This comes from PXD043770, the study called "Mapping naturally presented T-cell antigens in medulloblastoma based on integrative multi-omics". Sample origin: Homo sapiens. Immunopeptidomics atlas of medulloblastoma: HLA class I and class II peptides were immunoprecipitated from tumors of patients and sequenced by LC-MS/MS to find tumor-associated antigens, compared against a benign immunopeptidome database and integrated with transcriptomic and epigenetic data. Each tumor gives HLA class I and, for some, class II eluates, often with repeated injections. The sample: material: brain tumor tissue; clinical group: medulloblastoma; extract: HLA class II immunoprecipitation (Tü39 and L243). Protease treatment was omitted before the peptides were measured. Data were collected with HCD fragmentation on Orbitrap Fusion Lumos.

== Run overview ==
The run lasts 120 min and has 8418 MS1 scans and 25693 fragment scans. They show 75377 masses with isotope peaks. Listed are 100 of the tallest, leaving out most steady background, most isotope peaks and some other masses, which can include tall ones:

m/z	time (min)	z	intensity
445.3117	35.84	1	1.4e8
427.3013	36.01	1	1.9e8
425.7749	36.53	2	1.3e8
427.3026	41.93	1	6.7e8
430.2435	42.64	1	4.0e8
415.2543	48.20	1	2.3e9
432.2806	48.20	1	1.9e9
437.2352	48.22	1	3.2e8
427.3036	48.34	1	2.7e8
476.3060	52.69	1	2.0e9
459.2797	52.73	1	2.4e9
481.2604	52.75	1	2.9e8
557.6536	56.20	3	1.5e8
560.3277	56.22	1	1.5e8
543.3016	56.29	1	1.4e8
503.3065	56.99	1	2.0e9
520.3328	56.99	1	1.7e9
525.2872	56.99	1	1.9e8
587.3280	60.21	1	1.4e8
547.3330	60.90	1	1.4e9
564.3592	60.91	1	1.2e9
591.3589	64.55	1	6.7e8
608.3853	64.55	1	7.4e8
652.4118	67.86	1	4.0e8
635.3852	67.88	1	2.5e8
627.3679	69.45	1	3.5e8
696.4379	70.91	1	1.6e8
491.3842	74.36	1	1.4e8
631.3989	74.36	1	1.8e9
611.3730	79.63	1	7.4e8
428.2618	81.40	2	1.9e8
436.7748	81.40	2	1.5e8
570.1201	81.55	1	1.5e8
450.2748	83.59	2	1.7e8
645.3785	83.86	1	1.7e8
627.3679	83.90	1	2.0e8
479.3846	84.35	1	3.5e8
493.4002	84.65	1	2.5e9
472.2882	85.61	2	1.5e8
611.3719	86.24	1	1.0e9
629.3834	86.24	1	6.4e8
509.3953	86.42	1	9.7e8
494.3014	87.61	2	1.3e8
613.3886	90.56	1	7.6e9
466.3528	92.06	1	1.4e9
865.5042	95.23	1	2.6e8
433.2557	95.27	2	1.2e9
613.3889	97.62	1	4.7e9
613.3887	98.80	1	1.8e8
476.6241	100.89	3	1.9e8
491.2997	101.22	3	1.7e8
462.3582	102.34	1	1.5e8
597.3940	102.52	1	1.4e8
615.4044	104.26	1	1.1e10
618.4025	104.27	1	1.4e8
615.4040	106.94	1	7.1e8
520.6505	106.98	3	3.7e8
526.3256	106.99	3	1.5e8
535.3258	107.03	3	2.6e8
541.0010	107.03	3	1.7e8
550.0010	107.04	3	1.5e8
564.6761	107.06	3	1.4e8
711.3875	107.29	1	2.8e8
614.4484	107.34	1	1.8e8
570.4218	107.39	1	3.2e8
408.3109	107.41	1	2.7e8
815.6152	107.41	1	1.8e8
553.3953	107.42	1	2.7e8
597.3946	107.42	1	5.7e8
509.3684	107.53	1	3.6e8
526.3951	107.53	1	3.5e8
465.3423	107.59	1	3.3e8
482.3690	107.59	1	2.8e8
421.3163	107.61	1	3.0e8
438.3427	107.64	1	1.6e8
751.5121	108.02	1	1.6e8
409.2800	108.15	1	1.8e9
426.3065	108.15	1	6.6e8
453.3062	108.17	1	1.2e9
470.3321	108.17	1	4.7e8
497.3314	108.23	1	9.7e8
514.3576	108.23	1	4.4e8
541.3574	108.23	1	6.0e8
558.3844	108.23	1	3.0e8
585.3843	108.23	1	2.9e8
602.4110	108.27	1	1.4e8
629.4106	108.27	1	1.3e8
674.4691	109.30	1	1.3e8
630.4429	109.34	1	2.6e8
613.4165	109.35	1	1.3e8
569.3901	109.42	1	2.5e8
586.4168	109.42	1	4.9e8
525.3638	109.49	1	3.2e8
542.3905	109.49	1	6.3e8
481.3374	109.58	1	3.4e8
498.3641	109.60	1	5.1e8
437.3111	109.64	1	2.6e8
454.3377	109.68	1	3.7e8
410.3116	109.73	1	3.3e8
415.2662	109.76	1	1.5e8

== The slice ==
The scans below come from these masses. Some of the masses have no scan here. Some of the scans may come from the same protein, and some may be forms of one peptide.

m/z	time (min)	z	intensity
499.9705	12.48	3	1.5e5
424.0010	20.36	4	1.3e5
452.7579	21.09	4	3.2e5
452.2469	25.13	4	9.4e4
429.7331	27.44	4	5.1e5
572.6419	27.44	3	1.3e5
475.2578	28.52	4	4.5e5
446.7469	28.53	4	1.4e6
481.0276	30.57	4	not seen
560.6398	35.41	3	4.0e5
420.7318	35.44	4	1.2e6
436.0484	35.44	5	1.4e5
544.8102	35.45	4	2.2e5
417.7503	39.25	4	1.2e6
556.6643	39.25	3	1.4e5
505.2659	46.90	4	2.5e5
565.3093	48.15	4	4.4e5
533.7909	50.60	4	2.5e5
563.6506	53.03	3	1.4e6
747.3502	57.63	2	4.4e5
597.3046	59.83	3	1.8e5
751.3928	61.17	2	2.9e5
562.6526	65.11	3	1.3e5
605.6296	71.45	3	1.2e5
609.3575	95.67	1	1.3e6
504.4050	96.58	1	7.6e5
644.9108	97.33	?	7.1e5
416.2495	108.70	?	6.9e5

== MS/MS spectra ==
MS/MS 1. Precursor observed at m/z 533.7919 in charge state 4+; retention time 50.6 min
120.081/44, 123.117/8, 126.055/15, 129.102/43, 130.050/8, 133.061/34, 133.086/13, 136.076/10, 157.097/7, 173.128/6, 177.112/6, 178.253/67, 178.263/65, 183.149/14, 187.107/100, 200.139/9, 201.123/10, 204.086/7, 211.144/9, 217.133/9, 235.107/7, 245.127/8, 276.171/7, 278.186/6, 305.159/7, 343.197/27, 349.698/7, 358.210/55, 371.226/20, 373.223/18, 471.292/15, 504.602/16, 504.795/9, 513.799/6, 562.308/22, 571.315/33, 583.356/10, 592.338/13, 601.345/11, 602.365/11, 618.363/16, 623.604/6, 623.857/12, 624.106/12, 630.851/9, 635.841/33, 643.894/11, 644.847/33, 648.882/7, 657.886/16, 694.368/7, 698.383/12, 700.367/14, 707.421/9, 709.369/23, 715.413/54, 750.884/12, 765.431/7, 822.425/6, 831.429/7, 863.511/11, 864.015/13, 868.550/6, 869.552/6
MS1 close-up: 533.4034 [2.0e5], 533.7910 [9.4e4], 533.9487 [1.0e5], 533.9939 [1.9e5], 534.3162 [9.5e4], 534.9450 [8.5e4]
Peptide: EGKEKKVNIDFEPFKPIN
Match confidence: probable, 90%
Source protein: Eukaryotic peptide chain release factor subunit 1 (ETF1, P62495)
Marked peaks:
120.081 Imm-F
133.061 y(1)
183.149 internal-PI-CO
211.144 internal-PI
217.133 internal-PF-CO
245.127 internal-PF
276.171 internal-FK
343.197 y(3)
349.698 y(6)-NH3 2+
358.210 y(6) 2+
373.223 internal-PFK
471.292 y(4)
504.795 b(9)-H2O 2+
513.799 b(9) 2+
562.308 b(10)-H2O 2+
571.315 b(10) 2+
583.356 internal-PFKPI
618.363 y(5)
635.841 b(11)-H2O 2+
644.847 b(11) 2+
698.383 y(6)-NH3
700.367 b(12)-H2O 2+
709.369 b(12) 2+
715.413 y(6)
822.425 b(14)-H2O 2+
831.429 b(14) 2+

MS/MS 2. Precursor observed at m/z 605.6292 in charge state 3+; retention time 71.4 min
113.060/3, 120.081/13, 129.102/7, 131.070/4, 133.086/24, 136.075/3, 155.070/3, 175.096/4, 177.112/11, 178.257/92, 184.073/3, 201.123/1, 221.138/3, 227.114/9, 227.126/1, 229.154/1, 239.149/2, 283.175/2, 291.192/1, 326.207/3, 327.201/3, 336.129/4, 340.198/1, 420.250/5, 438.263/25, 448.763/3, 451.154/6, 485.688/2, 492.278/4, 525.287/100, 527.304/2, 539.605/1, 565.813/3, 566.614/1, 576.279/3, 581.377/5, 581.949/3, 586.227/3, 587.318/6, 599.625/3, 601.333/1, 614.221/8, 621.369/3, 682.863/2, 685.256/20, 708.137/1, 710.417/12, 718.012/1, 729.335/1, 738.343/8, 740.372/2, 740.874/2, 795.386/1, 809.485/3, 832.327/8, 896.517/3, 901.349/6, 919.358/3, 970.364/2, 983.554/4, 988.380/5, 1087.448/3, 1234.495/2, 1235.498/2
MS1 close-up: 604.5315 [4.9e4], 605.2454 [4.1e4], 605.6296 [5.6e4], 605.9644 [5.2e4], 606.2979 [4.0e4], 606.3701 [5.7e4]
Peptide: (pyro)-QSHDYAFSSVEKLLHA
Match confidence: secure, 99%
Source protein: Prenylcysteine oxidase 1 (PCYOX1, Q9UHG3)
Marked peaks:
120.081 Imm-F
136.075 Imm-Y
227.114 y(2)
291.192 y(5) 2+
336.129 b(3)
340.198 y(3)
448.763 y(8) 2+
451.154 b(4)
492.278 y(9) 2+
539.605 y(14) 3+
565.813 y(10) 2+
581.377 y(5)
586.227 a(5)
599.625 parent-H2O 3+
601.333 y(11) 2+
614.221 b(5)
682.863 y(12) 2+
685.256 b(6)
710.417 y(6)
729.335 b(13)-H2O 2+
738.343 b(13) 2+
740.372 y(13) 2+
740.874 y(13) 2+ iso1
809.485 y(7)
832.327 b(7)
896.517 y(8)
901.349 b(8)-H2O
919.358 b(8)
983.554 y(9)
988.380 b(9)-H2O
1087.448 b(10)-H2O
1234.495 b(11)
1235.498 b(11) iso1

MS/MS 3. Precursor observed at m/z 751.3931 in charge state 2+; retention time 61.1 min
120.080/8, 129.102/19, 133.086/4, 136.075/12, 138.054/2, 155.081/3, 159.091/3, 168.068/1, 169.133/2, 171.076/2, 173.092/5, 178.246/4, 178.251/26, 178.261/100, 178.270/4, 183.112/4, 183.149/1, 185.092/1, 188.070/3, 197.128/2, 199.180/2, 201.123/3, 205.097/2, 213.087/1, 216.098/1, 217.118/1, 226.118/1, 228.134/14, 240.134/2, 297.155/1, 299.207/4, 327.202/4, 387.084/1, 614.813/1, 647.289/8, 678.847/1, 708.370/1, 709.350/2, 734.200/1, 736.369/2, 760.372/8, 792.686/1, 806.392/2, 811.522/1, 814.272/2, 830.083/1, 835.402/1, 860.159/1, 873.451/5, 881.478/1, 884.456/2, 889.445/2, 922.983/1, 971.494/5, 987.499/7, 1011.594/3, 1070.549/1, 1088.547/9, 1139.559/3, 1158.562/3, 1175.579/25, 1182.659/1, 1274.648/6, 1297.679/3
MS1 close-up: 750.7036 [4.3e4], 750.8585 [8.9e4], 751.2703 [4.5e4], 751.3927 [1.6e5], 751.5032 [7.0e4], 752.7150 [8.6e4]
Peptide: AGVVSTNLIRNGDW
Match confidence: secure, 99%
Source protein: HLA class II histocompatibility antigen, DP beta 1 chain (HLA-DPB1, P04440)
Marked peaks:
159.091 Imm-W
205.097 y(1)
228.134 b(3)
299.207 a(4)
327.202 b(4)
647.289 y(5)
678.847 y(12)-NH3 2+
760.372 y(6)
873.451 y(7)
987.499 y(8)
1011.594 b(10)
1088.547 y(9)
1158.562 y(10)-NH3
1175.579 y(10)
1182.659 b(12)
1274.648 y(11)
1297.679 b(13)

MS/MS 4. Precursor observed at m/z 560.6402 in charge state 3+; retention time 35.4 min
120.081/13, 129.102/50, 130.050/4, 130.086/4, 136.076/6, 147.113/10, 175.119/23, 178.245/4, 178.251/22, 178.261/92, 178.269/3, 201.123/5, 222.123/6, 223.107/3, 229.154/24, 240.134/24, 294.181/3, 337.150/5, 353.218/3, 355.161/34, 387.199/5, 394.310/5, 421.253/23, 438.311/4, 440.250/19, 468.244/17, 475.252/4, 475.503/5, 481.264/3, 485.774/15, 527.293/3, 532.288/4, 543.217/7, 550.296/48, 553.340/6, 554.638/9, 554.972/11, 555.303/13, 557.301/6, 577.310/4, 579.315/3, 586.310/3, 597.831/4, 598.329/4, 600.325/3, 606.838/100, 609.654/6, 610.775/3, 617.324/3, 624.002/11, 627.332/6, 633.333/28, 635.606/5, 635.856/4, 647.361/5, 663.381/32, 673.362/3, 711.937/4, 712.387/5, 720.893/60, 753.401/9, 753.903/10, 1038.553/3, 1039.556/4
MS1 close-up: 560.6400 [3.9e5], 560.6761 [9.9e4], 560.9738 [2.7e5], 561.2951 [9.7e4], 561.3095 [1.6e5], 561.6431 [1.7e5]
Peptide: (pyro)-QKDILEEKRAVPDR
Match confidence: secure, 99%
Source protein: HLA class II histocompatibility antigen, DP beta 1 chain (HLA-DPB1, P04440)
Marked peaks:
175.119 y(1)
222.123 b(2)-H2O
223.107 b(2)-NH3
240.134 b(2)
337.150 b(3)-H2O
355.161 b(3)
387.199 y(3)
421.253 y(7) 2+
440.250 a(4)
468.244 b(4)
475.252 b(8)-H2O 2+
485.774 y(8) 2+
550.296 y(9) 2+
554.638 parent-H2O 3+
554.972 parent-H2O 3+ iso1
555.303 parent-H2O 3+ iso2
557.301 y(5)
597.831 b(10) 2+
598.329 y(10)-NH3 2+
606.838 y(10) 2+
647.361 b(11) 2+
663.381 y(11) 2+
720.893 y(12) 2+
753.401 b(13) 2+
753.903 b(13) 2+ iso1

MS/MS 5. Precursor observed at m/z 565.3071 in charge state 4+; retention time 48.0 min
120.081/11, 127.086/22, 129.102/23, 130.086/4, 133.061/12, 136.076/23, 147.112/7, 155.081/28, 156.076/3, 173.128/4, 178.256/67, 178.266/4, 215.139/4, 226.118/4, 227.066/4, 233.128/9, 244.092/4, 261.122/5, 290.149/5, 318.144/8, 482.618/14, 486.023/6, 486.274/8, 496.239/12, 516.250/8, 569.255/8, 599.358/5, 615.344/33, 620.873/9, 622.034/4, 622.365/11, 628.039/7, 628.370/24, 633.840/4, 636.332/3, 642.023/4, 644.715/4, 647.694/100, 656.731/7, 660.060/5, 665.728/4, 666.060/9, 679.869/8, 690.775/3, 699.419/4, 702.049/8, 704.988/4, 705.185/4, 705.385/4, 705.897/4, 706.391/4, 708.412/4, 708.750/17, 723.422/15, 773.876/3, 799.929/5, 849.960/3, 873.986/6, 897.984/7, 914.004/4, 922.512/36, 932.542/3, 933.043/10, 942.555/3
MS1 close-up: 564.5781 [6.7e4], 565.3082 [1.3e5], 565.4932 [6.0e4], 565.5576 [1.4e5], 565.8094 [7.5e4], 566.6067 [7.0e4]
Peptide: GPYPPSVDWRKKGNFVSPVK
Match confidence: probable, 90%
Source protein: Pro-cathepsin H (CTSH, P09668)
Marked peaks:
120.081 Imm-F
127.086 a(2)
129.102 y(1)-H2O
130.086 y(1)-NH3
136.076 Imm-Y
147.112 y(1)
155.081 b(2)
233.128 internal-PY-CO
261.122 internal-PY
290.149 a(3)
318.144 b(3)
482.618 y(12) 3+
486.023 y(17) 4+
486.274 y(17) 4+ iso1
496.239 internal-PPSVD
615.344 y(16) 3+
647.694 y(17) 3+
702.049 y(18) 3+
723.422 y(12) 2+
873.986 y(15) 2+
914.004 y(16)-NH3 2+
922.512 y(16) 2+

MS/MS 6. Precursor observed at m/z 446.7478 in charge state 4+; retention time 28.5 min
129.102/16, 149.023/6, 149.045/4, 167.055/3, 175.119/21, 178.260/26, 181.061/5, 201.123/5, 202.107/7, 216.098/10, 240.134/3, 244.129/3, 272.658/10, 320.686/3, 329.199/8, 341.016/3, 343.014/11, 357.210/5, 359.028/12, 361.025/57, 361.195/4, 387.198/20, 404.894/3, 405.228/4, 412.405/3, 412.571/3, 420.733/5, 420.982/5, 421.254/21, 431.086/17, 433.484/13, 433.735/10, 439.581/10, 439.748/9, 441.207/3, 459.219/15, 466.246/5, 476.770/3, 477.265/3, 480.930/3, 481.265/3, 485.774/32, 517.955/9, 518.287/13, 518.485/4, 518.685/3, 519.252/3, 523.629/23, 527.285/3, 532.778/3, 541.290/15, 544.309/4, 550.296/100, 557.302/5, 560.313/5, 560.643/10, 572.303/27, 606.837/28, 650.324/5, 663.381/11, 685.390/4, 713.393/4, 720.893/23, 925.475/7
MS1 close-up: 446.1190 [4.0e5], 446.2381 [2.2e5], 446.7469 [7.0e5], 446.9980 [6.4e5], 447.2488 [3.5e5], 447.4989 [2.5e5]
Compared with scan 4, the neutral mass is about 104.06 Da heavier. Recurring here: scan 4's y(3), y(5), y(7) 2+, y(8) 2+, y(9) 2+, y(10) 2+, y(11) 2+ and y(12) 2+. Shifted by that mass: scan 4's b(3) to 459.219 (b(4) here), b(4) to 572.303 (b(5) here).
Peptide: SQKDILEEKRAVPDR
Match confidence: secure, 99%
Source protein: HLA class II histocompatibility antigen, DP beta 1 chain (HLA-DPB1, P04440)
Marked peaks:
175.119 y(1)
216.098 b(2)
244.129 internal-KD
357.210 internal-KDI
387.198 y(3)
404.894 y(10) 3+
405.228 y(10) 3+ iso1
421.254 y(7) 2+
441.207 b(4)-H2O
459.219 b(4)
476.770 y(8)-H2O 2+
477.265 y(8)-NH3 2+
480.930 y(12) 3+
481.265 y(12) 3+ iso1
485.774 y(8) 2+
523.629 y(13) 3+
527.285 b(9)-H2O 2+
541.290 y(9)-H2O 2+
544.309 a(5)
550.296 y(9) 2+
557.302 y(5)
572.303 b(5)
606.837 y(10) 2+
663.381 y(11) 2+
685.390 b(6)
720.893 y(12) 2+

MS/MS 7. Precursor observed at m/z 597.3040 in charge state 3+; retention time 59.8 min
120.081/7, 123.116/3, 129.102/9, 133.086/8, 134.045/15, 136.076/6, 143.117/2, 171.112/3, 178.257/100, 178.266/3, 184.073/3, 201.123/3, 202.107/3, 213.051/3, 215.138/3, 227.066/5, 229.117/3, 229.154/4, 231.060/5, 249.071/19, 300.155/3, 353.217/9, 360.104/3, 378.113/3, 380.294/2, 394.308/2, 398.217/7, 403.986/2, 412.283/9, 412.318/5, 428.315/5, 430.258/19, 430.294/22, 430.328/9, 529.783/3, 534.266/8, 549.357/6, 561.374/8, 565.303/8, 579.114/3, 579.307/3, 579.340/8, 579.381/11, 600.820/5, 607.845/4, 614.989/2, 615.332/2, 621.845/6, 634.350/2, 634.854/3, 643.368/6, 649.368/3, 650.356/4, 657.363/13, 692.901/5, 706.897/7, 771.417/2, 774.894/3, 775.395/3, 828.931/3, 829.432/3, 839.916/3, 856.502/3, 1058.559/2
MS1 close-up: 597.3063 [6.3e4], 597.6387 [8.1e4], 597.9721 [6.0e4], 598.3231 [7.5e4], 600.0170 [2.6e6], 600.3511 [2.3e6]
Peptide: VPRDFKLSDALAVEDD
Match confidence: secure, 99%
Source protein: Kinectin (KTN1, Q86UP2)
Marked peaks:
120.081 Imm-F
134.045 y(1)
231.060 y(2)-H2O
249.071 y(2)
300.155 internal-DAL
360.104 y(3)-H2O
378.113 y(3)
529.783 b(9) 2+
565.303 b(10) 2+
621.845 b(11) 2+
657.363 b(12) 2+
706.897 b(13) 2+
771.417 b(14) 2+
828.931 b(15) 2+
829.432 b(15) 2+ iso1
856.502 b(7)
1058.559 b(9)

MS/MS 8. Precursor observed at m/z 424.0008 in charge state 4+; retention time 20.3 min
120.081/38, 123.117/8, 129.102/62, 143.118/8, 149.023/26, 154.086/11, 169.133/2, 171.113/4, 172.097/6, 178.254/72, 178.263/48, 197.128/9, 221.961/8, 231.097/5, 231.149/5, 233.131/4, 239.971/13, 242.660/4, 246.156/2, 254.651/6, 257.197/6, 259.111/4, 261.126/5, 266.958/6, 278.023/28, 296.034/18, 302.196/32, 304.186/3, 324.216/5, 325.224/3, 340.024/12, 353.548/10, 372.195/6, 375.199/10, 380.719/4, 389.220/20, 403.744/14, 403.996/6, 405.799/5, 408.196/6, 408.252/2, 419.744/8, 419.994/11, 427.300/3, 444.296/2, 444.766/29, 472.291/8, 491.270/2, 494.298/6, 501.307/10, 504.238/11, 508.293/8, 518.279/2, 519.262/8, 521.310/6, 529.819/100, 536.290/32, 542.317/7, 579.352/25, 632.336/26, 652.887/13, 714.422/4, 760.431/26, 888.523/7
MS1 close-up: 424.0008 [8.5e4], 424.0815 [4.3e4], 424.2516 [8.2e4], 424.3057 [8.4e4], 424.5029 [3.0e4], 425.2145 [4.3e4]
Peptide: KM(ox)IFVGIKKKEERA
Match confidence: secure, 99%
Source protein: Cytochrome c (CYCS, P99999)
Marked peaks:
120.081 Imm-F
143.118 internal-GI-CO
171.113 internal-GI
233.131 internal-M(ox)I-CO
246.156 y(2)
257.197 internal-KK
259.111 b(2)-NH3
261.126 internal-M(ox)I
325.224 b(3)-CH4SO
353.548 y(9) 3+
372.195 b(3)-NH3
375.199 y(3)
380.719 y(6) 2+
389.220 b(3)
408.196 internal-M(ox)IF
419.744 parent-NH3 4+
419.994 parent-NH3 4+ iso1
427.300 internal-GIKK
444.766 y(7) 2+
472.291 b(4)-CH4SO
501.307 y(8) 2+
504.238 y(4)
508.293 a(4)
518.279 b(4)-H2O
519.262 b(4)-NH3
521.310 y(9)-NH3 2+
529.819 y(9) 2+
536.290 b(4)
579.352 y(10) 2+
632.336 y(5)
652.887 y(11) 2+
760.431 y(6)
888.523 y(7)

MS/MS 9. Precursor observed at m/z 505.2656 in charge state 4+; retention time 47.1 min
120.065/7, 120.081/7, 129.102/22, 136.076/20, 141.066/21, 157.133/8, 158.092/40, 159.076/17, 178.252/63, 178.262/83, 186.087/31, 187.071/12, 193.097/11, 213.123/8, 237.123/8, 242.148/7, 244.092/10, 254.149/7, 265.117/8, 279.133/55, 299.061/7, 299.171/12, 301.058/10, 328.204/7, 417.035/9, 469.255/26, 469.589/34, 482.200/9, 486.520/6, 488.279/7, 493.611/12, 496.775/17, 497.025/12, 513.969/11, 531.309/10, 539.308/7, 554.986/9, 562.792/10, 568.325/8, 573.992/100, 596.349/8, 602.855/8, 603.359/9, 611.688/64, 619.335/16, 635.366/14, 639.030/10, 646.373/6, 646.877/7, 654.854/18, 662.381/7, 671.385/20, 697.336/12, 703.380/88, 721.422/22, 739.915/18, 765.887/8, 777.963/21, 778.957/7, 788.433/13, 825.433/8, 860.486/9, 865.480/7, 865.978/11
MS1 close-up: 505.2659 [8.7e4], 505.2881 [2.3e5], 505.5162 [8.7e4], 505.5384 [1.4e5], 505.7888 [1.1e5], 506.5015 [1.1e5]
Peptide: GEGAGAGLPALDLAKAQREHG
Match confidence: probable, 90%
Source protein: Putative hydrolase DDAH2 (DDAH2, O95865)
Marked peaks:
159.076 a(2)
186.087 internal-GAG
187.071 b(2)
242.148 internal-AGL
244.092 b(3)
299.171 internal-GAGL
469.255 y(13) 3+
469.589 y(13) 3+ iso1
482.200 b(7)-H2O
562.792 y(10) 2+
619.335 y(11) 2+
654.854 y(12) 2+
697.336 y(6)
703.380 y(13) 2+
788.433 y(15) 2+
825.433 y(7)

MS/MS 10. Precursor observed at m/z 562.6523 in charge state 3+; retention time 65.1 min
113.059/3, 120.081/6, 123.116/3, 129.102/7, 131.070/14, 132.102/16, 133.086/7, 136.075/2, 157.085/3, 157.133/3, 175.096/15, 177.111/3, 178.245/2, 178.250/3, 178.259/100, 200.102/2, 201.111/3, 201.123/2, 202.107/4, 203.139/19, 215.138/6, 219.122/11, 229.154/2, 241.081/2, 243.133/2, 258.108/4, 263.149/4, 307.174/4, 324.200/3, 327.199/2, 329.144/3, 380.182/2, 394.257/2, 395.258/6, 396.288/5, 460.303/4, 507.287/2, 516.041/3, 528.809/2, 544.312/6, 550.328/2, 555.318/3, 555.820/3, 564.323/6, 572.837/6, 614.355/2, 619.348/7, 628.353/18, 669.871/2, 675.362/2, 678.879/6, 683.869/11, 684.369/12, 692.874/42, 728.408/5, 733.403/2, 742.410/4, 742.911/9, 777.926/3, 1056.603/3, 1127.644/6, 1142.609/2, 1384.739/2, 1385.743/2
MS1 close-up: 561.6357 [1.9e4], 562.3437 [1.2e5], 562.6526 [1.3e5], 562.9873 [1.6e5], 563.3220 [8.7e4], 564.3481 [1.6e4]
Peptide: ELKSRLDTLAQEVAL
Match confidence: secure, 99%
Source protein: Tetranectin (CLEC3B, P05452)
Marked peaks:
132.102 y(1)
177.111 b(3)-H2O 2+
203.139 y(2)
215.138 a(2)
243.133 b(2)
329.144 internal-AQE
528.809 b(9) 2+
555.318 b(10)-H2O 2+
555.820 b(10)-H2O 2+ iso1
564.323 b(10) 2+
614.355 b(5)
619.348 b(11)-H2O 2+
628.353 b(11) 2+
683.869 b(12)-H2O 2+
684.369 b(12)-H2O 2+ iso1
692.874 b(12) 2+
733.403 b(13)-H2O 2+
742.410 b(13) 2+
777.926 b(14) 2+
1056.603 b(9)
1127.644 b(10)
1384.739 b(12)
1385.743 b(12) iso1

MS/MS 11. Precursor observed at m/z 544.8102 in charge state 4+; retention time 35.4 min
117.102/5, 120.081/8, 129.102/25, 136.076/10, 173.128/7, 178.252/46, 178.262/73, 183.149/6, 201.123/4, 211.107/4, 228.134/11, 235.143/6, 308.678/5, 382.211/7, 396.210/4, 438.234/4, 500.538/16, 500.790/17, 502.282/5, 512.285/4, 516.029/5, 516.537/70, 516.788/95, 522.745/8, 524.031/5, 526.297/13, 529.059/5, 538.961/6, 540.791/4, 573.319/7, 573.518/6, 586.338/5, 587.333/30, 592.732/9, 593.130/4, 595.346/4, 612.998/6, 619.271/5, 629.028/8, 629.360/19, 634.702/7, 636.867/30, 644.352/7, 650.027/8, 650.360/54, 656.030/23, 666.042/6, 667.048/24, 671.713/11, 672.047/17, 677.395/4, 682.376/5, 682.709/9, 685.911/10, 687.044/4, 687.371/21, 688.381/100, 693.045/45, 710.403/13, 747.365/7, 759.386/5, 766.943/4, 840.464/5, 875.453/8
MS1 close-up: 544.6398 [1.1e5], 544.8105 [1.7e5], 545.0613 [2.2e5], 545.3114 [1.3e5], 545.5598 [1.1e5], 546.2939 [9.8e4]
Peptide: IPGTKM(ox)IFVGIKKKEERAD
Match confidence: secure, 99%
Source protein: Cytochrome c (CYCS, P99999)
Marked peaks:
120.081 Imm-F
183.149 a(2)
438.234 y(7) 2+
502.282 b(9) 2+
516.537 y(18) 4+
516.788 y(18) 4+ iso1
587.333 b(11) 2+
619.271 y(5)
636.867 y(11) 2+
644.352 b(6)
656.030 y(17) 3+
688.381 y(18) 3+
710.403 y(12) 2+
747.365 y(6)
766.943 y(13) 2+
840.464 y(14) 2+
875.453 y(7)

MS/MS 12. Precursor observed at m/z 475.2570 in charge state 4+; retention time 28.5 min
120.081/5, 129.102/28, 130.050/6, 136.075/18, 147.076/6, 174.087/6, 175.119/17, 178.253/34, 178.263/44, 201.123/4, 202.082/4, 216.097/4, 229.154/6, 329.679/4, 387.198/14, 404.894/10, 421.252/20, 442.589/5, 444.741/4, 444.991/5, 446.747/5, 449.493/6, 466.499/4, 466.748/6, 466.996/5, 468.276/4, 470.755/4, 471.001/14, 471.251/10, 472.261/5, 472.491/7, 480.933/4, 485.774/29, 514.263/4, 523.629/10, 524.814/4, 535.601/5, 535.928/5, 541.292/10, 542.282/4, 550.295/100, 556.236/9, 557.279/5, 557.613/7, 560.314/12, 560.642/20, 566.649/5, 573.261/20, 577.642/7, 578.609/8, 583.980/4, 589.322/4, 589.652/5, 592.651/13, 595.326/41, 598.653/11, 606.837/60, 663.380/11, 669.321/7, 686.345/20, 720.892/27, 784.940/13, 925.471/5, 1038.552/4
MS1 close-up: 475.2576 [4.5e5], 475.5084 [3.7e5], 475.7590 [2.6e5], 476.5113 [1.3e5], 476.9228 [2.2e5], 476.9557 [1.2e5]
Against scan 6, this peptide measures about 114.04 Da heavier. Recurring here: scan 6's y(8) 2+, y(9) 2+, y(10) 2+, y(10) 3+, y(11) 2+, y(12) 2+, y(12) 3+ and y(13) 3+. Moved by the same mass: scan 6's b(4) to 573.261 (b(5) here), b(5) to 686.345 (b(6) here).
Peptide: NSQKDILEEKRAVPDR
Match confidence: secure, 99%
Source protein: HLA class II histocompatibility antigen, DP beta 1 chain (HLA-DPB1, P04440)
Marked peaks:
174.087 a(2)
175.119 y(1)
202.082 b(2)
216.097 internal-SQ
387.198 y(3)
404.894 y(10) 3+
421.252 y(7) 2+
442.589 y(11) 3+
446.747 y(15) 4+
470.755 parent-H2O 4+
471.001 parent-NH3 4+
471.251 parent-NH3 4+ iso1
480.933 y(12) 3+
485.774 y(8) 2+
523.629 y(13) 3+
541.292 y(9)-H2O 2+
550.295 y(9) 2+
556.236 b(5)-NH3
573.261 b(5)
595.326 y(15) 3+
606.837 y(10) 2+
663.380 y(11) 2+
669.321 b(6)-NH3
686.345 b(6)
720.892 y(12) 2+
784.940 y(13) 2+

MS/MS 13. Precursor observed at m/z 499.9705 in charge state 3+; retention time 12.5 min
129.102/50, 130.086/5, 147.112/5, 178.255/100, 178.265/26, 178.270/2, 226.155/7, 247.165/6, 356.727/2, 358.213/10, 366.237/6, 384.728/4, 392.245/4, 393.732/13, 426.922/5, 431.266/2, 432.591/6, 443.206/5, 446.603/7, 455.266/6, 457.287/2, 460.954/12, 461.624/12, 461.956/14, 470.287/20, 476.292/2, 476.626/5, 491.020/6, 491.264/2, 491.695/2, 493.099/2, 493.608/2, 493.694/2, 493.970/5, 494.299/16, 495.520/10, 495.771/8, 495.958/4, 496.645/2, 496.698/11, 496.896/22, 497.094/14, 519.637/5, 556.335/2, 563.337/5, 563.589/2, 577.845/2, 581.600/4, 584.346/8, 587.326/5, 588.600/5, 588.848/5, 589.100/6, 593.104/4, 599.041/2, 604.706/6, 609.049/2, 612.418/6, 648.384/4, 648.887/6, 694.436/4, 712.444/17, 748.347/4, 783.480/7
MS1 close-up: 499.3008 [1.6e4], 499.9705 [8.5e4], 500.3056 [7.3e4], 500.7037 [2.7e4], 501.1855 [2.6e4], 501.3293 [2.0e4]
Peptide: RKSTGGKAPRKQLA
Match confidence: probable, 90%
Source protein: Histone H3.2 (H3C15, Q71DI3) (or a close relative)
Marked peaks:
356.727 y(6) 2+
358.213 b(7) 2+
384.728 b(8)-H2O 2+
392.245 y(7) 2+
393.732 b(8) 2+
455.266 b(4)-H2O
476.292 y(9)-NH3 2+
493.970 parent-H2O 3+
494.299 parent-NH3 3+
587.326 b(6)
648.384 b(12) 2+
648.887 b(12) 2+ iso1
712.444 y(6)
783.480 y(7)

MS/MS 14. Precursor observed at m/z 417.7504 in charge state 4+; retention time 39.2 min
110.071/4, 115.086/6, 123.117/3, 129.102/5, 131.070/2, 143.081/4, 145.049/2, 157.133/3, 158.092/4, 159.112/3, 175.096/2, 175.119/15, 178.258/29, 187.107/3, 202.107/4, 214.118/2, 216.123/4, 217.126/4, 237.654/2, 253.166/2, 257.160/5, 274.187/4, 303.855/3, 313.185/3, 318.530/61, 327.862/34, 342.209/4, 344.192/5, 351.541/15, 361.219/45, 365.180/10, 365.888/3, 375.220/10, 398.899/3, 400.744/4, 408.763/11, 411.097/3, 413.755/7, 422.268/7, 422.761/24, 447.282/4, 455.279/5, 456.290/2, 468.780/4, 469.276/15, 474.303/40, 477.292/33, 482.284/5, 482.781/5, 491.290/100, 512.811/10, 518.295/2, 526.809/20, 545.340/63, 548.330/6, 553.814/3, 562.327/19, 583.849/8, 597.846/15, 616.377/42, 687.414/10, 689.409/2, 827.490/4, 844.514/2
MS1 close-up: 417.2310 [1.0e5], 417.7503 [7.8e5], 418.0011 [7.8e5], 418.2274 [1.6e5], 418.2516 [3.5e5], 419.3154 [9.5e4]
Peptide: LRVRFATHAAALSVR
Match confidence: secure, 99%
Source protein: Splicing factor, proline- and glutamine-rich (SFPQ, P23246)
Marked peaks:
110.071 Imm-H
115.086 internal-AA-CO
143.081 internal-AA
158.092 y(1)-NH3
159.112 internal-SV-CO
175.119 y(1)
187.107 internal-SV
214.118 internal-AAA
237.654 y(4) 2+
253.166 b(2)-NH3
257.160 y(2)-NH3
274.187 y(2)
327.862 b(8) 3+
344.192 y(3)-NH3
351.541 b(9) 3+
361.219 y(3)
375.220 b(10) 3+
398.899 b(11) 3+
413.755 b(7)-H2O 2+
422.761 b(7) 2+
456.290 y(4)-H2O
474.303 y(4)
482.284 b(8)-H2O 2+
482.781 b(8)-NH3 2+
491.290 b(8) 2+
518.295 b(9)-NH3 2+
526.809 b(9) 2+
545.340 y(5)
553.814 b(10)-NH3 2+
562.327 b(10) 2+
597.846 b(11) 2+
616.377 y(6)
687.414 y(7)
827.490 b(7)-NH3
844.514 b(7)

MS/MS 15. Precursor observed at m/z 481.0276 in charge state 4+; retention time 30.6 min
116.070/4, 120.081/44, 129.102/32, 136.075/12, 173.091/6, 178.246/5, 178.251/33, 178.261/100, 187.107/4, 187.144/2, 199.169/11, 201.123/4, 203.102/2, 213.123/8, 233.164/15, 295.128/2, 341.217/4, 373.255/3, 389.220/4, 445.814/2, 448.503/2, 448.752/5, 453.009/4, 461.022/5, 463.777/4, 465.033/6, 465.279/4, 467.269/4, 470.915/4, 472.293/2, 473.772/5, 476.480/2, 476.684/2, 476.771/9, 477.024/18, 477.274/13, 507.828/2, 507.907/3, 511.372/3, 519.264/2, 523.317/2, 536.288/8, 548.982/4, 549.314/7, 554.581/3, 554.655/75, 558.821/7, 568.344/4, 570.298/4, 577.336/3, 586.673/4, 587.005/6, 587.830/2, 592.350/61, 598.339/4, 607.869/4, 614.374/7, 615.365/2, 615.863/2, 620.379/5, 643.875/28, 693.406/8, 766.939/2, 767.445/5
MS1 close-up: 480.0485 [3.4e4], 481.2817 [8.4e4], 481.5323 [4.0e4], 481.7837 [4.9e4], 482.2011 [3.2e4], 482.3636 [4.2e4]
Compared with scan 8, the neutral mass is about 228.11 Da heavier. Recurring here: scan 8's b(3) and b(4). Moved by the same mass, divided by the ion's charge: scan 8's y(7) 2+ to 558.821 (y(9) 2+ here), y(8) 2+ to 615.365 (y(10) 2+ here), y(9) 2+ to 643.875 (y(11) 2+ here), y(10) 2+ to 693.406 (y(12) 2+ here), y(11) 2+ to 766.939 (y(13) 2+ here).
Peptide: KM(ox)IFVGIKKKEERADL
Match confidence: probable, 90%
Source protein: Cytochrome c (CYCS, P99999)
Marked peaks:
120.081 Imm-F
389.220 b(3)
472.293 b(4)-CH4SO
476.771 parent-NH3 4+
477.024 parent-NH3 4+ iso1
477.274 parent-NH3 4+ iso2
519.264 b(4)-NH3
536.288 b(4)
558.821 y(9) 2+
598.339 y(15) 3+
615.365 y(10) 2+
615.863 y(10) 2+ iso1
643.875 y(11) 2+
693.406 y(12) 2+
766.939 y(13) 2+

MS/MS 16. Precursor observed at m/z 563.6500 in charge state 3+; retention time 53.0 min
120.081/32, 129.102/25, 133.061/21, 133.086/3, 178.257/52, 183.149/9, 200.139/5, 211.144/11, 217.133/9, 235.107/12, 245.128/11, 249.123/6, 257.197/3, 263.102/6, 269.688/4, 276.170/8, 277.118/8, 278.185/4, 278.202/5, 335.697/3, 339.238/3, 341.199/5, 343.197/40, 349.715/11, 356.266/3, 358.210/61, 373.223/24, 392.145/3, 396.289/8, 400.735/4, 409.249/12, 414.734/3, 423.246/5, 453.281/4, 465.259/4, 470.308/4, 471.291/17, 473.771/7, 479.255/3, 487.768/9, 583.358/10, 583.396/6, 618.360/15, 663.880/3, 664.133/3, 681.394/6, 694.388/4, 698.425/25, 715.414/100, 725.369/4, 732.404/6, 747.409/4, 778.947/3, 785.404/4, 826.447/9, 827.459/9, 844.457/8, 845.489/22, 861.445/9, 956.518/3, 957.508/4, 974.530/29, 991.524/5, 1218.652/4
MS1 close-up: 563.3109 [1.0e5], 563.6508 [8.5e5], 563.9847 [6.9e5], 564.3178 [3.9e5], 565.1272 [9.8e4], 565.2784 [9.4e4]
Relative to scan 1, this peptide measures about 443.21 Da lighter. Shared peaks include that scan's y(1), y(3), y(4), y(5), y(6) and y(6) 2+. Moved by the same mass, divided by the ion's charge: that scan's b(10) 2+ to 349.715 (b(6) 2+ here), b(11) 2+ to 423.246 (b(7) 2+ here), b(12) 2+ to 487.768 (b(8) 2+ here).
Peptide: KKVNIDFEPFKPIN
Match confidence: secure, 99%
Source protein: Eukaryotic peptide chain release factor subunit 1 (ETF1, P62495)
Marked peaks:
120.081 Imm-F
129.102 b(2) 2+
133.061 y(1)
183.149 internal-PI-CO
211.144 internal-PI
217.133 internal-PF-CO
235.107 internal-DF-CO
245.128 internal-PF
249.123 internal-FE-CO
257.197 b(2)
263.102 internal-DF
276.170 internal-FK
277.118 internal-FE
339.238 b(3)-NH3
341.199 b(6)-NH3 2+
343.197 y(3)
349.715 b(6) 2+
356.266 b(3)
358.210 y(6) 2+
373.223 internal-PFK
392.145 internal-DFE
414.734 b(7)-NH3 2+
423.246 b(7) 2+
453.281 b(4)-NH3
470.308 b(4)
471.291 y(4)
479.255 b(8)-NH3 2+
487.768 b(8) 2+
583.358 internal-PFKPI
583.396 b(5)
618.360 y(5)
681.394 b(6)-NH3
698.425 b(6)
715.414 y(6)
778.947 b(13) 2+
826.447 y(7)-H2O
844.457 y(7)
845.489 b(7)
956.518 b(8)-H2O
957.508 b(8)-NH3
974.530 b(8)
991.524 y(8)
1218.652 b(10)

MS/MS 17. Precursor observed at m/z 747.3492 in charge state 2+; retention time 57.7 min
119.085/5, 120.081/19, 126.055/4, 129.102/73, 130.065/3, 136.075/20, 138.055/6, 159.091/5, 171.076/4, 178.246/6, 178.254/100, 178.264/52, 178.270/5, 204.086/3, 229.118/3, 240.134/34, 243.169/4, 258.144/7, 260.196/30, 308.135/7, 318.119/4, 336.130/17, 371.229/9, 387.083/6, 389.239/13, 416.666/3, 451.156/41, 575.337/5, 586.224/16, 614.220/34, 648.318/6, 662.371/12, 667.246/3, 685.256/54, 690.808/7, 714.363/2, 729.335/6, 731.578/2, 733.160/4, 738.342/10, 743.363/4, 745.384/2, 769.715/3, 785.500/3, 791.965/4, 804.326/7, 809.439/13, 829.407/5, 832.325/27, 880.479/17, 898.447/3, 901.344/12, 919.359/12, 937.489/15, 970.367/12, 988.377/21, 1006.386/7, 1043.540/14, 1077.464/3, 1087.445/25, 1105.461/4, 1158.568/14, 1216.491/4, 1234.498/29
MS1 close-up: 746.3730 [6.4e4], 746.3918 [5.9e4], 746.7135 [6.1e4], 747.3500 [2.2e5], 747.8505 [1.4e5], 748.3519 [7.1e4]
Compared with scan 2, the neutral mass is about 321.18 Da lighter. Recurring here: that scan's b(3), b(4), b(5), b(6), b(7), b(8) and b(11). Moved by the same mass: scan 2's y(5) to 260.196 (y(2) here), y(6) to 389.239 (y(3) here), y(8) to 575.337 (y(5) here), y(9) to 662.371 (y(6) here).
Peptide: (pyro)-QSHDYAFSSVEKL
Match confidence: secure, 99%
Source protein: Prenylcysteine oxidase 1 (PCYOX1, Q9UHG3)
Marked peaks:
120.081 Imm-F
136.075 Imm-Y
171.076 a(2)
229.118 internal-VE
240.134 internal-EK-H2O
243.169 y(2)-NH3
258.144 internal-EK
260.196 y(2)
308.135 a(3)
318.119 b(3)-H2O
336.130 b(3)
371.229 y(3)-H2O
389.239 y(3)
416.666 b(7) 2+
451.156 b(4)
575.337 y(5)
586.224 a(5)
614.220 b(5)
648.318 y(11) 2+
662.371 y(6)
667.246 b(6)-H2O
685.256 b(6)
738.342 parent-H2O 2+
804.326 a(7)
809.439 y(7)
832.325 b(7)
880.479 y(8)
901.344 b(8)-H2O
919.359 b(8)
988.377 b(9)-H2O
1006.386 b(9)
1043.540 y(9)
1077.464 a(10)
1087.445 b(10)-H2O
1105.461 b(10)
1158.568 y(10)
1216.491 b(11)-H2O
1234.498 b(11)

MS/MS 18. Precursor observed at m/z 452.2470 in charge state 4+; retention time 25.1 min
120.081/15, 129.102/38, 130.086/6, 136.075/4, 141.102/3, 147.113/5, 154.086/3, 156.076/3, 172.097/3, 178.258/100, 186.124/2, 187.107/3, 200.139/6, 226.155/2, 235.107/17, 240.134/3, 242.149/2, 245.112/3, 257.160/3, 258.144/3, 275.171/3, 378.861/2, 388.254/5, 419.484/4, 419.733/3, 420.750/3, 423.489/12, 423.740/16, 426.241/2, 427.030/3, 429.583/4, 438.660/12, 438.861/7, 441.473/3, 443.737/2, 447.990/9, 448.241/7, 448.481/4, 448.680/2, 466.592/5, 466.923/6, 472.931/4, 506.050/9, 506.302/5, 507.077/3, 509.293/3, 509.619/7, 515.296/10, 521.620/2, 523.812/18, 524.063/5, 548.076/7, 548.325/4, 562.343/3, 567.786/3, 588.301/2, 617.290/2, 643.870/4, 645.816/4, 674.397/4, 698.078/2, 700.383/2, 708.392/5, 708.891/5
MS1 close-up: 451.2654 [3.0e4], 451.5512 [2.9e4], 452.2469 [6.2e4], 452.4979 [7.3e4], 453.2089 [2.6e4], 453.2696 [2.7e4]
Peptide: DFKEYHRSVAGKIQK
Match confidence: secure, 99%
Source protein: SWI/SNF-related matrix-associated actin-dependent regulator of chromatin subfamily A member 2 (SMARCA2, P51531)
Marked peaks:
120.081 Imm-F
129.102 y(1)-H2O
130.086 y(1)-NH3
136.075 Imm-Y
147.113 y(1)
235.107 a(2)
257.160 y(2)-H2O
258.144 y(2)-NH3
275.171 y(2)
388.254 y(3)
423.489 y(14) 4+
423.740 y(14) 4+ iso1
429.583 y(11) 3+
447.990 parent-NH3 4+
448.241 parent-NH3 4+ iso1
515.296 y(13) 3+
562.343 y(10) 2+
643.870 y(11) 2+
645.816 b(11) 2+
708.392 y(12) 2+
708.891 y(12) 2+ iso1

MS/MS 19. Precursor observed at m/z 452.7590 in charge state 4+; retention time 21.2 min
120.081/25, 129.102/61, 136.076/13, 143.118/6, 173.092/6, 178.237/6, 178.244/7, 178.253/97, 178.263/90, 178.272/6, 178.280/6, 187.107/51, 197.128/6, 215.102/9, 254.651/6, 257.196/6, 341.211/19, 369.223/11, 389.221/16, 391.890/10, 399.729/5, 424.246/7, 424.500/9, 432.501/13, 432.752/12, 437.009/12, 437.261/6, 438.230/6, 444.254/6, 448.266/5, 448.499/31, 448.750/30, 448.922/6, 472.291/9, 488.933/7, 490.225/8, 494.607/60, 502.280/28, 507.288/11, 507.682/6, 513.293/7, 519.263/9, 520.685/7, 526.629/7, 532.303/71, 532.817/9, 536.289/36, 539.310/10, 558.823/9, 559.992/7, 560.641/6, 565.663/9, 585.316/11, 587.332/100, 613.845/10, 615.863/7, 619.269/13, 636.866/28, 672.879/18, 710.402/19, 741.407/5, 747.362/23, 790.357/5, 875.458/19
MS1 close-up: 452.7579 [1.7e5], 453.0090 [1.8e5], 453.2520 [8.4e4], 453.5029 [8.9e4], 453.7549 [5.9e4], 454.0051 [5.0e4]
Compared with scan 15, this peptide measures about 113.07 Da lighter. The peaks in common include scan 15's b(3) and b(4). Shifted by that mass, divided by the ion's charge: scan 15's y(9) 2+ to 502.280 (y(8) 2+ here), y(10) 2+ to 558.823 (y(9) 2+ here), y(11) 2+ to 587.332 (y(10) 2+ here), y(12) 2+ to 636.866 (y(11) 2+ here), y(13) 2+ to 710.402 (y(12) 2+ here).
Peptide: KM(ox)IFVGIKKKEERAD
Match confidence: secure, 99%
Source protein: Cytochrome c (CYCS, P99999)
Marked peaks:
120.081 Imm-F
389.221 b(3)
391.890 y(10) 3+
438.230 y(7) 2+
448.499 parent-NH3 4+
448.750 parent-NH3 4+ iso1
472.291 b(4)-CH4SO
490.225 y(4)
502.280 y(8) 2+
519.263 b(4)-NH3
536.289 b(4)
558.823 y(9) 2+
560.641 y(14) 3+
587.332 y(10) 2+
619.269 y(5)
636.866 y(11) 2+
710.402 y(12) 2+
747.362 y(6)
875.458 y(7)

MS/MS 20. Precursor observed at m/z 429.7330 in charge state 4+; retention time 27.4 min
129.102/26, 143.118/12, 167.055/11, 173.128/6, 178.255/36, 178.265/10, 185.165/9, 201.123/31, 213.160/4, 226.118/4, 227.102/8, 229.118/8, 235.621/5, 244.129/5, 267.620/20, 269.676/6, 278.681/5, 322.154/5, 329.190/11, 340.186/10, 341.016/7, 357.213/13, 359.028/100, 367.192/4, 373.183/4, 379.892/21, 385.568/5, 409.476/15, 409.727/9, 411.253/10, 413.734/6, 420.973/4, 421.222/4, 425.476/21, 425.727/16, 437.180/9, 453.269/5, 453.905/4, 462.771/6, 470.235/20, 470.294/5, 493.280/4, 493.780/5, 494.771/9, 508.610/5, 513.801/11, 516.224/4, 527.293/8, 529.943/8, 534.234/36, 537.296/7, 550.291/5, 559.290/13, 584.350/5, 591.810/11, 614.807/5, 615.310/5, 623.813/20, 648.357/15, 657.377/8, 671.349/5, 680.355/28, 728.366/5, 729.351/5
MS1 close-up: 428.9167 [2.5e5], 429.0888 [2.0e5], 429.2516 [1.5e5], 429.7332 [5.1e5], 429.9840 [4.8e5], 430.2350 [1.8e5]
Peptide: KDILEEKRAVPDRM(ox)
Match confidence: secure, 99%
Source protein: HLA class II histocompatibility antigen, DP beta 1 chain (HLA-DPB1, P04440)
Marked peaks:
226.118 b(2)-H2O
227.102 b(2)-NH3
235.621 y(4)-CH4SO 2+
244.129 b(2)
267.620 y(4) 2+
322.154 y(2)
340.186 b(3)-NH3
357.213 b(3)
373.183 y(3)-CH4SO
413.734 parent-CH4SO 4+
425.476 parent-NH3 4+
425.727 parent-NH3 4+ iso1
437.180 y(3)
453.269 b(4)-NH3
453.905 y(11) 3+
462.771 y(8)-CH4SO 2+
470.235 y(4)-CH4SO
470.294 b(4)
494.771 y(8) 2+
516.224 y(4)-H2O
527.293 y(9)-CH4SO 2+
529.943 y(13) 3+
534.234 y(4)
550.291 y(9)-H2O 2+
559.290 y(9) 2+
591.810 y(10)-CH4SO 2+
614.807 y(10)-H2O 2+
615.310 y(10)-H2O 2+ iso1
623.813 y(10) 2+
648.357 y(11)-CH4SO 2+
671.349 y(11)-H2O 2+
680.355 y(11) 2+

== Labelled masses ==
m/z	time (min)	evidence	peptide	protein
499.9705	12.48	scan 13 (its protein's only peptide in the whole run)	RKSTGGKAPRKQLA	H3C15 (or a close relative) (rests on one peptide)
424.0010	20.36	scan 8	KM(ox)IFVGIKKKEERA	CYCS
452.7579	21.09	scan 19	KM(ox)IFVGIKKKEERAD	CYCS
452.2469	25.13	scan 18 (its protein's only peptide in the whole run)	DFKEYHRSVAGKIQK	SMARCA2 (rests on one peptide)
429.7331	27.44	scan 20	KDILEEKRAVPDRM(ox)	HLA-DPB1
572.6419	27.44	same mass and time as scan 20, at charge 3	KDILEEKRAVPDRM(ox)	HLA-DPB1
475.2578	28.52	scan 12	NSQKDILEEKRAVPDR	HLA-DPB1
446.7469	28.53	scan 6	SQKDILEEKRAVPDR	HLA-DPB1
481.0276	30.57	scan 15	KM(ox)IFVGIKKKEERADL	CYCS
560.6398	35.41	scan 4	(pyro)-QKDILEEKRAVPDR	HLA-DPB1
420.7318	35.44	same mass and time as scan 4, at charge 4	(pyro)-QKDILEEKRAVPDR	HLA-DPB1
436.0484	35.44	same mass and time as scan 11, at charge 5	IPGTKM(ox)IFVGIKKKEERAD	CYCS
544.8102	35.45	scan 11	IPGTKM(ox)IFVGIKKKEERAD	CYCS
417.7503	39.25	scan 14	LRVRFATHAAALSVR	SFPQ
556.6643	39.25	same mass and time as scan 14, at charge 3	LRVRFATHAAALSVR	SFPQ
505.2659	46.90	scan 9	GEGAGAGLPALDLAKAQREHG	DDAH2
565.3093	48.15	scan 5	GPYPPSVDWRKKGNFVSPVK	CTSH
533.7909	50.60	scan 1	EGKEKKVNIDFEPFKPIN	ETF1
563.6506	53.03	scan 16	KKVNIDFEPFKPIN	ETF1
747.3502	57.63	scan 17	(pyro)-QSHDYAFSSVEKL	PCYOX1
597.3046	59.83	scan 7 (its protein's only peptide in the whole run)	VPRDFKLSDALAVEDD	KTN1 (rests on one peptide)
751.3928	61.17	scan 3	AGVVSTNLIRNGDW	HLA-DPB1
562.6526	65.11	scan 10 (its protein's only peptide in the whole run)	ELKSRLDTLAQEVAL	CLEC3B (rests on one peptide)
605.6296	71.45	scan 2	(pyro)-QSHDYAFSSVEKLLHA	PCYOX1
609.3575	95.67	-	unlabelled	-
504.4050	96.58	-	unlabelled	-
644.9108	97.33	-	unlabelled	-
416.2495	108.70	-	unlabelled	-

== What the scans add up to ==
- Scans 1 and 16: 2 peptides of Eukaryotic peptide chain release factor subunit 1 (ETF1, P62495). These scans cover residues 104-121 of its 437 residues.
- Scans 2 and 17: 2 peptides of Prenylcysteine oxidase 1 (PCYOX1, Q9UHG3). These scans cover residues 170-185 of its 505 residues.
- Scans 3, 4, 6, 12 and 20: 5 peptides of HLA class II histocompatibility antigen, DP beta 1 chain (HLA-DPB1, P04440). These scans cover residues 89-105 and 167-180 of its 258 residues.
- Scans 8, 11, 15 and 19: 4 peptides of Cytochrome c (CYCS, P99999). These scans cover residues 76-95 of its 105 residues.